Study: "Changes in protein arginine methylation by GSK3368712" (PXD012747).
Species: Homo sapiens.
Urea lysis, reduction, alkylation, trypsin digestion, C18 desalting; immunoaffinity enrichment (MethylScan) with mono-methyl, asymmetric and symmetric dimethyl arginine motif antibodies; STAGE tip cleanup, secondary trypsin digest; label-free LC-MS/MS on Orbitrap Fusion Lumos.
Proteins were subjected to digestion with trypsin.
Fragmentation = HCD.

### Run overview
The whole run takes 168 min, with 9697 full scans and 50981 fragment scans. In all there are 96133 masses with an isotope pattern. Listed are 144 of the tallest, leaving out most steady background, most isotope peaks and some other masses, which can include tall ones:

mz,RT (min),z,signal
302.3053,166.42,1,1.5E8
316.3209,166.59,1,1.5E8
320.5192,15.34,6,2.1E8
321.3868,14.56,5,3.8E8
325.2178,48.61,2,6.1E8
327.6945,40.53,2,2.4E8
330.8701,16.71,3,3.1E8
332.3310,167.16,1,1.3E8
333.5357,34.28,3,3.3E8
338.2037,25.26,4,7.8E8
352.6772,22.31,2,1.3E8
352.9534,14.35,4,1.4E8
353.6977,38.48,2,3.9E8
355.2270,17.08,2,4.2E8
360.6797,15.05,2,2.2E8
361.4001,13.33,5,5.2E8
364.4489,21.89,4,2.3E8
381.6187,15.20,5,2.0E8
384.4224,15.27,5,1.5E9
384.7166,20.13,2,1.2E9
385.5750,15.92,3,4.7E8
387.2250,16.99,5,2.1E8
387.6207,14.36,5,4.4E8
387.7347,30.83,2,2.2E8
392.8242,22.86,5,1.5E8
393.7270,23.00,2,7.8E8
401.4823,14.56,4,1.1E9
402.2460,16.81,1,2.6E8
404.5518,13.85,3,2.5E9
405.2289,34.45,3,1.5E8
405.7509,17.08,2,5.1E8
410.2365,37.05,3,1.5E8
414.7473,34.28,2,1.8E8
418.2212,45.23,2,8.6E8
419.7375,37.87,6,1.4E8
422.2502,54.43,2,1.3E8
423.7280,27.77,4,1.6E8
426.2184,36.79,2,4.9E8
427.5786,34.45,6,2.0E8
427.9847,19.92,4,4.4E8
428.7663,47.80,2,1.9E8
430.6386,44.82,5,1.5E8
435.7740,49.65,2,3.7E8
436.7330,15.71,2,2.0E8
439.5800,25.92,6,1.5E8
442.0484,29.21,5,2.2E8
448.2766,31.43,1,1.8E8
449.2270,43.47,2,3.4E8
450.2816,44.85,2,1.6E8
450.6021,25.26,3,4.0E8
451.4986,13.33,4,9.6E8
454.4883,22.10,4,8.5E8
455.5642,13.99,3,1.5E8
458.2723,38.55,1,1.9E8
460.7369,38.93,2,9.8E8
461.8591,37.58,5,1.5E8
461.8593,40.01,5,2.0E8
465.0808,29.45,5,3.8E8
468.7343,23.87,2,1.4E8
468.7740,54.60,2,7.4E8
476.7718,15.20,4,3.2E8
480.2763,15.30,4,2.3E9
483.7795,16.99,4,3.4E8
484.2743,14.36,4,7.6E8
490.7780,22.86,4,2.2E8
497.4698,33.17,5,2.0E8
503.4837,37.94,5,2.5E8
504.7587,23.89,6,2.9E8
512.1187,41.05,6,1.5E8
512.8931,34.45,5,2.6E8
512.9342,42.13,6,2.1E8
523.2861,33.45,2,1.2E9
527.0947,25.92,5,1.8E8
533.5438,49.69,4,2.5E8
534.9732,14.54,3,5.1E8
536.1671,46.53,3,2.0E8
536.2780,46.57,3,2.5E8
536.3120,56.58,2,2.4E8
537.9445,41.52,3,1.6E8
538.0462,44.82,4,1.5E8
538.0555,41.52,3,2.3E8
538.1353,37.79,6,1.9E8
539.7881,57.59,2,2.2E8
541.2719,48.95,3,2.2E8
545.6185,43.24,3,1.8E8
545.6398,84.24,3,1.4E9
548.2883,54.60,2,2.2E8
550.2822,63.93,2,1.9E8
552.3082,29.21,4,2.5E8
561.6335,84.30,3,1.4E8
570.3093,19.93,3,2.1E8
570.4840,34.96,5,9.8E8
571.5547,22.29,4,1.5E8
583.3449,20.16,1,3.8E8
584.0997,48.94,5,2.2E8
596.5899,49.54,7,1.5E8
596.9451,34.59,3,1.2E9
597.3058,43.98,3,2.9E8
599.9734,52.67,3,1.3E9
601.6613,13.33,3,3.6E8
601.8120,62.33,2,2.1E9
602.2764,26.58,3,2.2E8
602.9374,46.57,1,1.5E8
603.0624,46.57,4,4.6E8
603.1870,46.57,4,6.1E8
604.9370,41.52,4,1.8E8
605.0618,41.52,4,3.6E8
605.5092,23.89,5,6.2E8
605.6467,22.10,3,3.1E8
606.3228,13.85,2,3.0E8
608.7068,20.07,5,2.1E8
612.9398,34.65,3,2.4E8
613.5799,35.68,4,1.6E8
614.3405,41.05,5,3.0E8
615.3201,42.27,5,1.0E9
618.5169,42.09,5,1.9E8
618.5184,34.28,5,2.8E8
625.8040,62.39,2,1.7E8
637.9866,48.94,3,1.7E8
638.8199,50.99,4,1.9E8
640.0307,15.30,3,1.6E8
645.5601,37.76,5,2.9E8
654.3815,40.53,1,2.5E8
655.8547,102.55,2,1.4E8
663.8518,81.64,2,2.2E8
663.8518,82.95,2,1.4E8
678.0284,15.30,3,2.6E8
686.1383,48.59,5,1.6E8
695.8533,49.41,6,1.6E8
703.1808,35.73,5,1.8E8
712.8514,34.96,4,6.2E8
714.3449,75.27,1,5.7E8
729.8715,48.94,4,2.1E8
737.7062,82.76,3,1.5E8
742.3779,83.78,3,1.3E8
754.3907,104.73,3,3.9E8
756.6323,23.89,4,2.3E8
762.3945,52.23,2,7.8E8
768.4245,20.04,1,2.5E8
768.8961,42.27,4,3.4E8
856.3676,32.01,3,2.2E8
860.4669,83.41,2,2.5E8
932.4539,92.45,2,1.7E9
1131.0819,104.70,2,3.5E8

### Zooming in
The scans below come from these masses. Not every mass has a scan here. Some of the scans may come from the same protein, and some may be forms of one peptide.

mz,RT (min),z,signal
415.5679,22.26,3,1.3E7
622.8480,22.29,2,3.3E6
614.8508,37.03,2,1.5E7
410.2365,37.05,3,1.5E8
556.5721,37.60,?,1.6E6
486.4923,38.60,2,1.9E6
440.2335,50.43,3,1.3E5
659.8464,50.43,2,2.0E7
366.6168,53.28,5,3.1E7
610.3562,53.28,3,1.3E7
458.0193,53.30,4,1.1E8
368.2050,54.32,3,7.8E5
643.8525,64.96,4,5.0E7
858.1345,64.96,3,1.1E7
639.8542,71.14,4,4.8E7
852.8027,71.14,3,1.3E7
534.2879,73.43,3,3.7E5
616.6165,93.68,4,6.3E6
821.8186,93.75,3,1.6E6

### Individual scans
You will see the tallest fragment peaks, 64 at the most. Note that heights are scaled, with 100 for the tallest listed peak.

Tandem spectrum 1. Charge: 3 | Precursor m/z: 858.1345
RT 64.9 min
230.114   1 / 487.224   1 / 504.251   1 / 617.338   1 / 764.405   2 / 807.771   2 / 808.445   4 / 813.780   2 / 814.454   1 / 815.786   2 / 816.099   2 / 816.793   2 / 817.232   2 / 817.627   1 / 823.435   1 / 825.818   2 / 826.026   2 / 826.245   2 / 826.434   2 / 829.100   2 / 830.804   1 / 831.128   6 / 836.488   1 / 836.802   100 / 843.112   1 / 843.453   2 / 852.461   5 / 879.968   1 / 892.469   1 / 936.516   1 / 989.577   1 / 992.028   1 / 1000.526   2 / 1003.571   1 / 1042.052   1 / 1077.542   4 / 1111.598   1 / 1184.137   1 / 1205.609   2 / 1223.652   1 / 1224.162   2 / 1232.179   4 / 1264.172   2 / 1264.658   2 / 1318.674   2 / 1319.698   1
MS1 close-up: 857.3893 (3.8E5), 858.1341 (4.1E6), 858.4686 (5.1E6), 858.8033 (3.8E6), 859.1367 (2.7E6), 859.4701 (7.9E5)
Proposed peptide: QLR[Dimethyl]M[Oxidation]QLQQR[Dimethyl]LQGQQFLNQSR (confidence 35%)
Source protein: Nuclear receptor coactivator 3 (NCOA3, Q9Y6Q9), if the peptide is right
Ion assignments:
504.251: y4
617.338: y5
764.405: y6
892.469: y7
1077.542: y9
1205.609: y10
1318.674: y11
879.968: y14(2+)
936.516: y15(2+)
1000.526: y16(2+)
814.454: b6
487.224: y4-17
992.028: y16-17(2+)
836.802: prec-64(3+)
852.461: prec-17(3+)

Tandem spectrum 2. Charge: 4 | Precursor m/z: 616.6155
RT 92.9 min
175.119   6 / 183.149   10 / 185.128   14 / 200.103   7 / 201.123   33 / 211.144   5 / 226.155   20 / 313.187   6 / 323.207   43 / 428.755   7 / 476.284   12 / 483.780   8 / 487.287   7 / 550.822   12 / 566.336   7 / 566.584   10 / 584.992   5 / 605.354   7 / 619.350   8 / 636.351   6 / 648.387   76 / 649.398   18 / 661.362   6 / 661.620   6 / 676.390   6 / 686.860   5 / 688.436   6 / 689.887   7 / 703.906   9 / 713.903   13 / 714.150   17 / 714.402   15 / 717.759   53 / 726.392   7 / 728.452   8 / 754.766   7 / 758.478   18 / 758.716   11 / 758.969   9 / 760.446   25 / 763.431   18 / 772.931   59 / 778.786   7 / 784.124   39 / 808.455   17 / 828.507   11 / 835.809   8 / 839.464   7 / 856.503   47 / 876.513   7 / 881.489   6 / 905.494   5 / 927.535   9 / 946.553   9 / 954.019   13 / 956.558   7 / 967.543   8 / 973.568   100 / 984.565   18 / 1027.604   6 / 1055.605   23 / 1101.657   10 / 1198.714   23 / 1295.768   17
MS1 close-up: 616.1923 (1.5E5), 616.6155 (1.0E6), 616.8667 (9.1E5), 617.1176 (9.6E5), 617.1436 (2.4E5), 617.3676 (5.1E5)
Proposed peptide: IAQPVR[Dimethyl]SFLQPPKPLSSLSTLR (confidence 80%)
Source protein: SLAIN motif-containing protein 1 (SLAIN1, Q8ND83), if the peptide is right
Ion assignments:
175.119: y1
476.284: y4
763.431: y7
876.513: y8
973.568: y9
487.287: y9(2+)
1101.657: y10
1198.714: y11
1295.768: y12
648.387: y12(2+)
1027.604: y18(2+)
717.759: y19(3+)
760.446: y20(3+)
784.124: y21(3+)
185.128: b2
313.187: b3
927.535: b8
703.906: y13-17(2+)
183.149: internal PL-28
200.103: internal AQ
201.123: internal LS
211.144: internal PL
226.155: internal PK
323.207: internal PPK

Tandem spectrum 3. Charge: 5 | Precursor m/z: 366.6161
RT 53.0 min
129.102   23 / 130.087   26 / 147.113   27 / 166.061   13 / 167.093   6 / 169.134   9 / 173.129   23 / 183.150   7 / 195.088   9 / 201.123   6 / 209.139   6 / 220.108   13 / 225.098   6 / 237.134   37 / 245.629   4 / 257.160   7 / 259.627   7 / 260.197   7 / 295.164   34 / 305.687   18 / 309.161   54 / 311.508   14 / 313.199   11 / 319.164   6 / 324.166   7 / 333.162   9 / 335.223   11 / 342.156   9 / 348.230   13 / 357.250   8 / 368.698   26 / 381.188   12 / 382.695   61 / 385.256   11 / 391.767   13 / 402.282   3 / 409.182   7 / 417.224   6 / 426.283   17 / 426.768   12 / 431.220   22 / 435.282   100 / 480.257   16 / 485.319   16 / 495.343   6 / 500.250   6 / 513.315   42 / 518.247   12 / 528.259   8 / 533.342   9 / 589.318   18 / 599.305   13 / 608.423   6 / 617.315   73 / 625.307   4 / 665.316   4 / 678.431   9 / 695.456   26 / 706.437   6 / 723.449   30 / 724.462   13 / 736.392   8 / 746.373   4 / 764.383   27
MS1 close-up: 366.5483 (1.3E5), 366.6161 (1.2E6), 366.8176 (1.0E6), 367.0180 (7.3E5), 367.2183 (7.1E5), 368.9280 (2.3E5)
Proposed peptide: VHSVGHFPVSIR[Dimethyl]QPLK (confidence 85%)
Source protein: SLAIN motif-containing protein 1 (SLAIN1, Q8ND83)
Ion assignments:
147.113: y1
260.197: y2
357.250: y3
335.223: y5(2+)
391.767: y6(2+)
435.282: y7(2+)
533.342: y9(2+)
237.134: b2
324.166: b3
480.257: b5
617.315: b6
309.161: b6(2+)
764.383: b7
382.695: b7(2+)
431.220: b8(2+)
129.102: y1-18
130.087: y1-17
426.768: y7-17(2+)
599.305: b6-18
746.373: b7-18
209.139: a2
589.318: a6
736.392: a7
167.093: internal GH-28
173.129: internal SI-28
195.088: internal GH
201.123: internal SI
225.098: internal HS
313.199: internal R[Dimethyl]Q
342.156: internal GHF
381.188: internal HSVG
385.256: internal SIR[Dimethyl]
426.283: internal IR[Dimethyl]Q
513.315: internal SIR[Dimethyl]Q

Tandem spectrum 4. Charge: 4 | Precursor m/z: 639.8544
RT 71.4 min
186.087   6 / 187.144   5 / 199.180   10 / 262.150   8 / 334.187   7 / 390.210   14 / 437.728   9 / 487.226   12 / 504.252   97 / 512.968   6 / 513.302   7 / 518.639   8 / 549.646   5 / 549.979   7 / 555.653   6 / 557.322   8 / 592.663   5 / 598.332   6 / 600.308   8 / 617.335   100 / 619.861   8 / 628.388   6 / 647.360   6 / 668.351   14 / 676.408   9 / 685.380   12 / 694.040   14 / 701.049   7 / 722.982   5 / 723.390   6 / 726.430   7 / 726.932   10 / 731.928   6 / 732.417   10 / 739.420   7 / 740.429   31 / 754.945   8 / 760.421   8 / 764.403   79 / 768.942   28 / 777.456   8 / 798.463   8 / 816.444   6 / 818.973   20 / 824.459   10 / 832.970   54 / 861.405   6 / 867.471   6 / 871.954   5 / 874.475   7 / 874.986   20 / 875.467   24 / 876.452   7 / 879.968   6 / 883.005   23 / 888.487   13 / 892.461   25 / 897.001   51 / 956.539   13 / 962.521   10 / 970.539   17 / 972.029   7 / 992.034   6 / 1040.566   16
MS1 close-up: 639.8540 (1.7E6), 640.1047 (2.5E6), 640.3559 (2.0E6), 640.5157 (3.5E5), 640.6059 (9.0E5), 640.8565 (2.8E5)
Proposed peptide: QLR[Dimethyl]MQLQQR[Dimethyl]LQGQQFLNQSR (confidence 85%)
Source protein: Nuclear receptor coactivator 3 (NCOA3, Q9Y6Q9)
Ion assignments:
262.150: y2
390.210: y3
504.252: y4
617.335: y5
764.403: y6
892.461: y7
879.968: y14(2+)
557.322: b4
685.380: b5
798.463: b6
619.861: b9(2+)
676.408: b10(2+)
740.429: b11(2+)
768.942: b12(2+)
512.968: b12(3+)
832.970: b13(2+)
555.653: b13(3+)
897.001: b14(2+)
598.332: b14(3+)
970.539: b15(2+)
647.360: b15(3+)
487.226: y4-17
600.308: y5-17
437.728: y7-18(2+)
992.034: y16-17(2+)
668.351: b5-17
334.187: b5-18(2+)
760.421: b12-17(2+)
824.459: b13-17(2+)
888.487: b14-17(2+)
186.087: internal QG
513.302: b12(3+) 13C

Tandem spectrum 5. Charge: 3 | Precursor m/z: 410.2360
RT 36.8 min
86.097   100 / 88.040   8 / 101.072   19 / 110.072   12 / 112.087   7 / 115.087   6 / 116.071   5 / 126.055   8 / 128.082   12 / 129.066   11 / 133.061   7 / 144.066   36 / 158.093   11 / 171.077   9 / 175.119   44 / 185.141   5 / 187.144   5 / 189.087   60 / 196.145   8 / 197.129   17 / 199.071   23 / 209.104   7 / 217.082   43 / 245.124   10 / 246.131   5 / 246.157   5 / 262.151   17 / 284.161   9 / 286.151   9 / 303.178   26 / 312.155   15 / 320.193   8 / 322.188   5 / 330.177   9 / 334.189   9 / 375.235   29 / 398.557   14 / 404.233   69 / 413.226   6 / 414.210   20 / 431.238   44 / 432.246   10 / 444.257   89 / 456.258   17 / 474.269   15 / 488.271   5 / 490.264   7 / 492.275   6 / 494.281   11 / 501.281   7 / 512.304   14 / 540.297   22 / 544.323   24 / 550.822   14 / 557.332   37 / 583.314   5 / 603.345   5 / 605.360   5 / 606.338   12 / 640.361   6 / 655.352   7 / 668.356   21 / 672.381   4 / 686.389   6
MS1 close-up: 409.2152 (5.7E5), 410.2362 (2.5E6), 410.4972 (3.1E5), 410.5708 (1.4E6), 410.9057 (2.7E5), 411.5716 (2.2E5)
Proposed peptide: QLR[Dimethyl]MQLQQR (confidence 90%)
Source protein: Nuclear receptor coactivator 3 (NCOA3, Q9Y6Q9)
Ion assignments:
175.119: y1
303.178: y2
431.238: y3
544.323: y4
672.381: y5
494.281: y7(2+)
550.822: y8(2+)
158.093: y1-17
286.151: y2-17
413.226: y3-18
414.210: y3-17
655.352: y5-17
540.297: b4-17
668.356: b5-17
334.189: b5-18(2+)
101.072: a1
404.233: prec-18(3+)
86.097: Imm-L/I
112.087: Imm-R-17

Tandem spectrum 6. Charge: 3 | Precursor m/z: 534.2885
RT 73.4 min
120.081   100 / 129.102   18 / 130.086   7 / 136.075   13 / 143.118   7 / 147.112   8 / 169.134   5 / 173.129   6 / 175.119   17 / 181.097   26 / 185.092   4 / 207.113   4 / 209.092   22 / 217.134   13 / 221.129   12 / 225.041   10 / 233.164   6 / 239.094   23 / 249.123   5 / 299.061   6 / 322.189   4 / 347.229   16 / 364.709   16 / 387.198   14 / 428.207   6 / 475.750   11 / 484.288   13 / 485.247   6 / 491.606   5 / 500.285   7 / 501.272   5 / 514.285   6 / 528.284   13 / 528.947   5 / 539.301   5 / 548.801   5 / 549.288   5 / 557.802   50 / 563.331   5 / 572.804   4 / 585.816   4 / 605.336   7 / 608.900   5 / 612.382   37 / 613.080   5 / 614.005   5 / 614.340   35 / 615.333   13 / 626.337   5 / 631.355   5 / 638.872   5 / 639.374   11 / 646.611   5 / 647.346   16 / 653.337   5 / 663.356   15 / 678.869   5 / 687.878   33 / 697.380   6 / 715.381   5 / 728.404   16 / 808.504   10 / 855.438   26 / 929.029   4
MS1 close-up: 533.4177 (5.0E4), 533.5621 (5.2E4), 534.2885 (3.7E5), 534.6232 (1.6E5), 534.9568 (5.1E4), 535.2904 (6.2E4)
Proposed peptide: EPFLSR[Dimethyl]DPFHSLK (confidence 85%)
Source protein: Regulation of nuclear pre-mRNA domain-containing protein 2 (RPRD2, Q5VT52)
Ion assignments:
147.112: y1
347.229: y3
484.288: y4
631.355: y5
728.404: y6
364.709: y6(2+)
514.285: y8(2+)
557.802: y9(2+)
614.340: y10(2+)
687.878: y11(2+)
129.102: y1-18
130.086: y1-17
548.801: y9-18(2+)
549.288: y9-17(2+)
605.336: y10-18(2+)
678.869: y11-18(2+)
209.092: b2-18
855.438: b7-18
528.284: prec-18(3+)
387.198: internal SR[Dimethyl]D
485.247: internal FHSL
500.285: internal LSR[Dimethyl]D
120.081: Imm-F

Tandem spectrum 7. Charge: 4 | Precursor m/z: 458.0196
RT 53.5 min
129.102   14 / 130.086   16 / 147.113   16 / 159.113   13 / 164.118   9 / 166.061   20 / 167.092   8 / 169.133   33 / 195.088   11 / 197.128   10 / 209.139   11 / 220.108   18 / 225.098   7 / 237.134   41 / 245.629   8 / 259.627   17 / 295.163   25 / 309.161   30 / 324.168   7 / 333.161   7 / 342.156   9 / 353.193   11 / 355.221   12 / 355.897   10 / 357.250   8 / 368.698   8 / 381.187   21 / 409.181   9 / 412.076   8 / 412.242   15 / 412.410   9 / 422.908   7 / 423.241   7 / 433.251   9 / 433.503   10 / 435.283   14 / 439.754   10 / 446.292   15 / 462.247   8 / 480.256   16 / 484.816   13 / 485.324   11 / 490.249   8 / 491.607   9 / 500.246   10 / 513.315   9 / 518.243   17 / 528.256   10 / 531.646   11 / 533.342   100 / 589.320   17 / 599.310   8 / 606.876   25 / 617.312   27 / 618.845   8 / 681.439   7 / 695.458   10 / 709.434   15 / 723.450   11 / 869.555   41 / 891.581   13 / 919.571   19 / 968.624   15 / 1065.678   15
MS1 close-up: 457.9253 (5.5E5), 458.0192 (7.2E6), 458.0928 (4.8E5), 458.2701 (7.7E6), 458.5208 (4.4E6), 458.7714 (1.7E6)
Same neutral mass as scan 3, in a different charge state. The peaks in common include that scan's b3, b5, b6, b6(2+), y1, y3, y7(2+) and y9(2+).
Proposed peptide: VHSVGHFPVSIR[Dimethyl]QPLK (confidence 85%)
Source protein: SLAIN motif-containing protein 1 (SLAIN1, Q8ND83)
Ion assignments:
147.113: y1
357.250: y3
869.555: y7
435.283: y7(2+)
968.624: y8
484.816: y8(2+)
1065.678: y9
533.342: y9(2+)
355.897: y9(3+)
606.876: y10(2+)
531.646: y14(3+)
433.251: y15(4+)
237.134: b2
324.168: b3
480.256: b5
617.312: b6
309.161: b6(2+)
491.607: b13(3+)
129.102: y1-18
130.086: y1-17
462.247: b5-18
599.310: b6-18
209.139: a2
589.320: a6
167.092: internal GH-28
169.133: internal PV-28
195.088: internal GH
197.128: internal PV
225.098: internal HS
342.156: internal GHF
381.187: internal HSVG
513.315: internal SIR[Dimethyl]Q
709.434: internal PVSIR[Dimethyl]Q
433.503: y15(4+) 13C

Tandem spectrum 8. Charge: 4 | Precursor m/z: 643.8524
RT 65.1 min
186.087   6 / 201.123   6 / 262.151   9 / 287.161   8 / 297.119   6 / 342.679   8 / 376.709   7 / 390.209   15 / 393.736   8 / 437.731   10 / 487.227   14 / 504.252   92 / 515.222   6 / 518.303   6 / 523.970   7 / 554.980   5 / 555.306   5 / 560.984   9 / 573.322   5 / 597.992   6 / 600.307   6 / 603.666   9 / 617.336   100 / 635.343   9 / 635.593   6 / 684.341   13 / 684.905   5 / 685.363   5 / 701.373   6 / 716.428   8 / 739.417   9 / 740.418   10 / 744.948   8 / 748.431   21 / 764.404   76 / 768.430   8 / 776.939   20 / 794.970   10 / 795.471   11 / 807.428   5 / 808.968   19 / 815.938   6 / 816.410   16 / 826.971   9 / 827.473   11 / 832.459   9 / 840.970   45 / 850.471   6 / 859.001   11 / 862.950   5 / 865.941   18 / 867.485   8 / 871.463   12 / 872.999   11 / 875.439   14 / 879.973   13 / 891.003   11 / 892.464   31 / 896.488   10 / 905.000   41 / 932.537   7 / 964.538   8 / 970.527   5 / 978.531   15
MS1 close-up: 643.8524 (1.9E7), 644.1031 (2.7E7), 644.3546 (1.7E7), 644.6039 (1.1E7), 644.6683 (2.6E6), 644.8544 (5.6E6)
Compared with scan 4, this peptide measures about 15.99 Da heavier. Shared peaks include that scan's y2, y3, y4, y5, y6, y7 and y14(2+). Shifted by that mass, divided by the ion's charge: that scan's b4 to 573.322, b5 to 701.373, b11(2+) to 748.431, b12(2+) to 776.939, b12(3+) to 518.303.
Proposed peptide: QLR[Dimethyl]M[Oxidation]QLQQR[Dimethyl]LQGQQFLNQSR (confidence 85%)
Source protein: Nuclear receptor coactivator 3 (NCOA3, Q9Y6Q9)
Ion assignments:
262.151: y2
390.209: y3
504.252: y4
617.336: y5
764.404: y6
892.464: y7
815.938: y13(2+)
879.973: y14(2+)
573.322: b4
287.161: b4(2+)
701.373: b5
748.431: b11(2+)
776.939: b12(2+)
518.303: b12(3+)
840.970: b13(2+)
560.984: b13(3+)
905.000: b14(2+)
603.666: b14(3+)
978.531: b15(2+)
487.227: y4-17
600.307: y5-17
875.439: y7-17
437.731: y7-18(2+)
807.428: y13-17(2+)
871.463: y14-17(2+)
555.306: b4-18
684.341: b5-17
342.679: b5-17(2+)
739.417: b11-18(2+)
768.430: b12-17(2+)
832.459: b13-17(2+)
896.488: b14-17(2+)
186.087: internal QG

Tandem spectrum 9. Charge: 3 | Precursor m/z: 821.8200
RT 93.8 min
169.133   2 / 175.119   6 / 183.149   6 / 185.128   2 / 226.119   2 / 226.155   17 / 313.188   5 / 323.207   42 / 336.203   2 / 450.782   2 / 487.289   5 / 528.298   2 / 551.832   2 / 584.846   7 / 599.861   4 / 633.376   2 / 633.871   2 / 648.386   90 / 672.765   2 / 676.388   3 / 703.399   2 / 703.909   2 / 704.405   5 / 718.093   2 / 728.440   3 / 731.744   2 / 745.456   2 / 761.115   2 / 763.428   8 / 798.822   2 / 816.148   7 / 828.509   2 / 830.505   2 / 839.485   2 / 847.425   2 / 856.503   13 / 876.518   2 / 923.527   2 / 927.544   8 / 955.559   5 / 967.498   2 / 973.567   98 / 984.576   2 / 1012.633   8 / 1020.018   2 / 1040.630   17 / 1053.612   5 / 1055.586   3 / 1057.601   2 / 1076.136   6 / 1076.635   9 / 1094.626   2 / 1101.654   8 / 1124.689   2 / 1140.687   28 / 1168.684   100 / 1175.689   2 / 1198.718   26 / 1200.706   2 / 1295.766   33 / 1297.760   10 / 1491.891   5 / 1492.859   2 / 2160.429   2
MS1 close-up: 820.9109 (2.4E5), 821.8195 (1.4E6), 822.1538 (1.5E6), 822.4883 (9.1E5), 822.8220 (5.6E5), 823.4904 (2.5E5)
Proposed peptide: IAQPVR[Dimethyl]SFLQPPKPLSSLSTLR (confidence 80%)
Source protein: SLAIN motif-containing protein 1 (SLAIN1, Q8ND83), if the peptide is right
Ion assignments:
175.119: y1
763.428: y7
876.518: y8
973.567: y9
487.289: y9(2+)
1101.654: y10
1198.718: y11
599.861: y11(2+)
1295.766: y12
648.386: y12(2+)
1076.136: y19(2+)
1175.689: y21(2+)
185.128: b2
313.188: b3
927.544: b8
1040.630: b9
1168.684: b10
584.846: b10(2+)
633.376: b11(2+)
955.559: y9-18
703.909: y13-17(2+)
1012.633: a9
1140.687: a10
816.148: prec-17(3+)
226.119: internal QP
226.155: internal PK
323.207: internal PPK
633.871: b11(2+) 13C
1076.635: y19(2+) 13C

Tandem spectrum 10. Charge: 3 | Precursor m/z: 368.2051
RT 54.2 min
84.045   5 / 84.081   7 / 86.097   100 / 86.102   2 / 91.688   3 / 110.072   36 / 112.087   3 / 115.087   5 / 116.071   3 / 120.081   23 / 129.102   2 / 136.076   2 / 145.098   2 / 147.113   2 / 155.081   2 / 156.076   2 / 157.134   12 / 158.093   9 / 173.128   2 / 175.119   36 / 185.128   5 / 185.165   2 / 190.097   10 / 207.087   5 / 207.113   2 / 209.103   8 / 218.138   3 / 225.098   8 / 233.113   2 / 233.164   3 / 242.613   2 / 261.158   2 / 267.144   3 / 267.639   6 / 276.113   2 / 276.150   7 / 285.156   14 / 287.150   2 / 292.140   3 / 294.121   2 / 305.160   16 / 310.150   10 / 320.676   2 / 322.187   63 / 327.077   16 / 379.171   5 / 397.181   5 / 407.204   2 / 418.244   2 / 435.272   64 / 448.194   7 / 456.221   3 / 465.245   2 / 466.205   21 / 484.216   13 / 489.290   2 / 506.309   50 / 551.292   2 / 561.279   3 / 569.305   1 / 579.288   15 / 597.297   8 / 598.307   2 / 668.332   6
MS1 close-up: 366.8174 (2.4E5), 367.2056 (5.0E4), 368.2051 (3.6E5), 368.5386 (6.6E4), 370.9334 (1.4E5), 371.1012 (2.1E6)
Proposed peptide: TAHSSLALFR (confidence 99%)
Source protein: SPRY domain-containing protein 4 (SPRYD4, Q8WW59)
Ion assignments:
175.119: y1
322.187: y2
435.272: y3
218.138: y3(2+)
506.309: y4
310.150: b3
397.181: b4
484.216: b5
242.613: b5(2+)
597.297: b6
668.332: b7
158.093: y1-17
305.160: y2-17
418.244: y3-17
155.081: b2-18
292.140: b3-18
379.171: b4-18
466.205: b5-18
579.288: b6-18
145.098: a2
456.221: a5
569.305: a6
157.134: internal LA-28
185.128: internal LA
207.087: internal HS-18
209.103: internal AH
225.098: internal HS
233.164: internal LF-28
261.158: internal LF
86.097: Imm-L/I
110.072: Imm-H
112.087: Imm-R-17
120.081: Imm-F

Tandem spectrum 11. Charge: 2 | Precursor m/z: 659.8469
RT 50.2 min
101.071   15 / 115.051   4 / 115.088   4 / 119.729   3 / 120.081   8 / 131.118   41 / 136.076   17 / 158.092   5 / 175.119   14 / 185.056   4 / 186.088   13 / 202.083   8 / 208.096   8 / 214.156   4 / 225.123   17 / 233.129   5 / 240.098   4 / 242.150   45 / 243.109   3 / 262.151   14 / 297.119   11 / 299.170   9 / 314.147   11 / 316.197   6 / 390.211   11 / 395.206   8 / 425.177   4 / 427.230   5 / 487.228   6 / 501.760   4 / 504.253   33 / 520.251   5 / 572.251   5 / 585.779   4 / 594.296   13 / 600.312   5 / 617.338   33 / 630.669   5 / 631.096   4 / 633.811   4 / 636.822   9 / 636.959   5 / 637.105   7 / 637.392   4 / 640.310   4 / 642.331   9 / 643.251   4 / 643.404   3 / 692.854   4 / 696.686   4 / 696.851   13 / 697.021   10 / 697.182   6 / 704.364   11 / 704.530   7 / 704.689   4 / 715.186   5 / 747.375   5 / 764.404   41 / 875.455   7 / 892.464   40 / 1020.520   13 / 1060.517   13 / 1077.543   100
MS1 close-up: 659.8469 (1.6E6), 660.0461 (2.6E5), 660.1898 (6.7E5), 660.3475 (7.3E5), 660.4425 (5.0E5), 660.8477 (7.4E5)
Against scan 4, the neutral mass is about 1237.71 Da lighter. The peaks in common include that scan's y2, y3, y4, y5, y6 and y7.
Proposed peptide: LQGQQFLNQSR (confidence 99%)
Source protein: Nuclear receptor coactivator 3 (NCOA3, Q9Y6Q9)
Ion assignments:
175.119: y1
262.151: y2
390.211: y3
504.253: y4
617.338: y5
764.404: y6
892.464: y7
1020.520: y8
1077.543: y9
242.150: b2
299.170: b3
427.230: b4
158.092: y1-17
487.228: y4-17
600.312: y5-17
747.375: y6-17
501.760: y8-18(2+)
1060.517: y9-17
594.296: y10-18(2+)
225.123: b2-17
214.156: a2
186.088: internal QG
243.109: internal NQ
314.147: internal QGQ
101.071: Imm-Q
120.081: Imm-F

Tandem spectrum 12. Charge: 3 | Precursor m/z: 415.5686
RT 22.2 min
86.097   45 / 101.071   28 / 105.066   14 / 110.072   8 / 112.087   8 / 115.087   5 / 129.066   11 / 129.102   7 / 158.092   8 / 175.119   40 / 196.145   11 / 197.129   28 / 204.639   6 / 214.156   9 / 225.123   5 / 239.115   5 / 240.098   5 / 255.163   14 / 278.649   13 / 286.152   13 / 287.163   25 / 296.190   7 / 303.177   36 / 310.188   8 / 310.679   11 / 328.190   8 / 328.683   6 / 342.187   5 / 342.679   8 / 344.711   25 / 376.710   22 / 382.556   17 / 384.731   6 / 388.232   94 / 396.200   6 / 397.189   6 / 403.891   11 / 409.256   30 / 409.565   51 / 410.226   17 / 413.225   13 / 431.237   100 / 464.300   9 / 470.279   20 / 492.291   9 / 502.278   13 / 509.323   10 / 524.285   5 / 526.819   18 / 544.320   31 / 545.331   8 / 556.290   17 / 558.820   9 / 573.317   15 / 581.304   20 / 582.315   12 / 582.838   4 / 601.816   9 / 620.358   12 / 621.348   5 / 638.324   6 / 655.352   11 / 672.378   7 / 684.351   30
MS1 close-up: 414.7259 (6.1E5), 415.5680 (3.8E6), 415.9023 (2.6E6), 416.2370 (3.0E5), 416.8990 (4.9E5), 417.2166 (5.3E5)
Compared with scan 5, the neutral mass is about 16.00 Da heavier. Shared peaks include that scan's y1, y2, y3, y4 and y5. Shifted by that mass, divided by the ion's charge: scan 5's y7(2+) to 502.278, y8(2+) to 558.820.
Proposed peptide: QLR[Dimethyl]M[Oxidation]QLQQR (confidence 90%)
Source protein: Nuclear receptor coactivator 3 (NCOA3, Q9Y6Q9)
Ion assignments:
175.119: y1
303.177: y2
431.237: y3
544.320: y4
672.378: y5
502.278: y7(2+)
558.820: y8(2+)
573.317: b4
287.163: b4(2+)
158.092: y1-17
286.152: y2-17
413.225: y3-18
655.352: y5-17
470.279: y7-64(2+)
526.819: y8-64(2+)
225.123: b2-17
409.256: b3-17
204.639: b3-18(2+)
509.323: b4-64
556.290: b4-17
278.649: b4-17(2+)
684.351: b5-17
342.187: b5-18(2+)
342.679: b5-17(2+)
101.071: a1
214.156: a2
409.565: prec-18(3+)
86.097: Imm-L/I
112.087: Imm-R-17

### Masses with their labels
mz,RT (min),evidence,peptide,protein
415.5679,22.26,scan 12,QLR[Dimethyl]M[Oxidation]QLQQR,NCOA3
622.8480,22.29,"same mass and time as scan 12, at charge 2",QLR[Dimethyl]M[Oxidation]QLQQR,NCOA3
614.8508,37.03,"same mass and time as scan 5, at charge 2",QLR[Dimethyl]MQLQQR,NCOA3
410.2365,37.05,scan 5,QLR[Dimethyl]MQLQQR,NCOA3
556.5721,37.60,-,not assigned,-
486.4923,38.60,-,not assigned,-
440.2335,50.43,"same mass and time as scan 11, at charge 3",LQGQQFLNQSR,NCOA3
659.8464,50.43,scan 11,LQGQQFLNQSR,NCOA3
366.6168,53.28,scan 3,VHSVGHFPVSIR[Dimethyl]QPLK,SLAIN1
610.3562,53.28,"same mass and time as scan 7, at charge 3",VHSVGHFPVSIR[Dimethyl]QPLK,SLAIN1
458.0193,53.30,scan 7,VHSVGHFPVSIR[Dimethyl]QPLK,SLAIN1
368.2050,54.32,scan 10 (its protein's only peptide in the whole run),TAHSSLALFR,SPRYD4 (rests on one peptide)
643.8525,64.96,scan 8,QLR[Dimethyl]M[Oxidation]QLQQR[Dimethyl]LQGQQFLNQSR,NCOA3
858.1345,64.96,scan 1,QLR[Dimethyl]M[Oxidation]QLQQR[Dimethyl]LQGQQFLNQSR (only a guess),"NCOA3, if the peptide is right"
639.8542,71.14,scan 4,QLR[Dimethyl]MQLQQR[Dimethyl]LQGQQFLNQSR,NCOA3
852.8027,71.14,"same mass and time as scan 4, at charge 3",QLR[Dimethyl]MQLQQR[Dimethyl]LQGQQFLNQSR,NCOA3
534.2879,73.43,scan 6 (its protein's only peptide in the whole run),EPFLSR[Dimethyl]DPFHSLK,RPRD2 (rests on one peptide)
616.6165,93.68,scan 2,IAQPVR[Dimethyl]SFLQPPKPLSSLSTLR (uncertain),"SLAIN1, if the peptide is right"
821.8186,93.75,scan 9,IAQPVR[Dimethyl]SFLQPPKPLSSLSTLR (uncertain),"SLAIN1, if the peptide is right"

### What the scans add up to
- Scans 4, 5, 8, 11 and 12: 3 peptides of Nuclear receptor coactivator 3 (NCOA3, Q9Y6Q9). These scans cover residues 1169-1188 of its 1424 residues. Scan 1 may belong here too.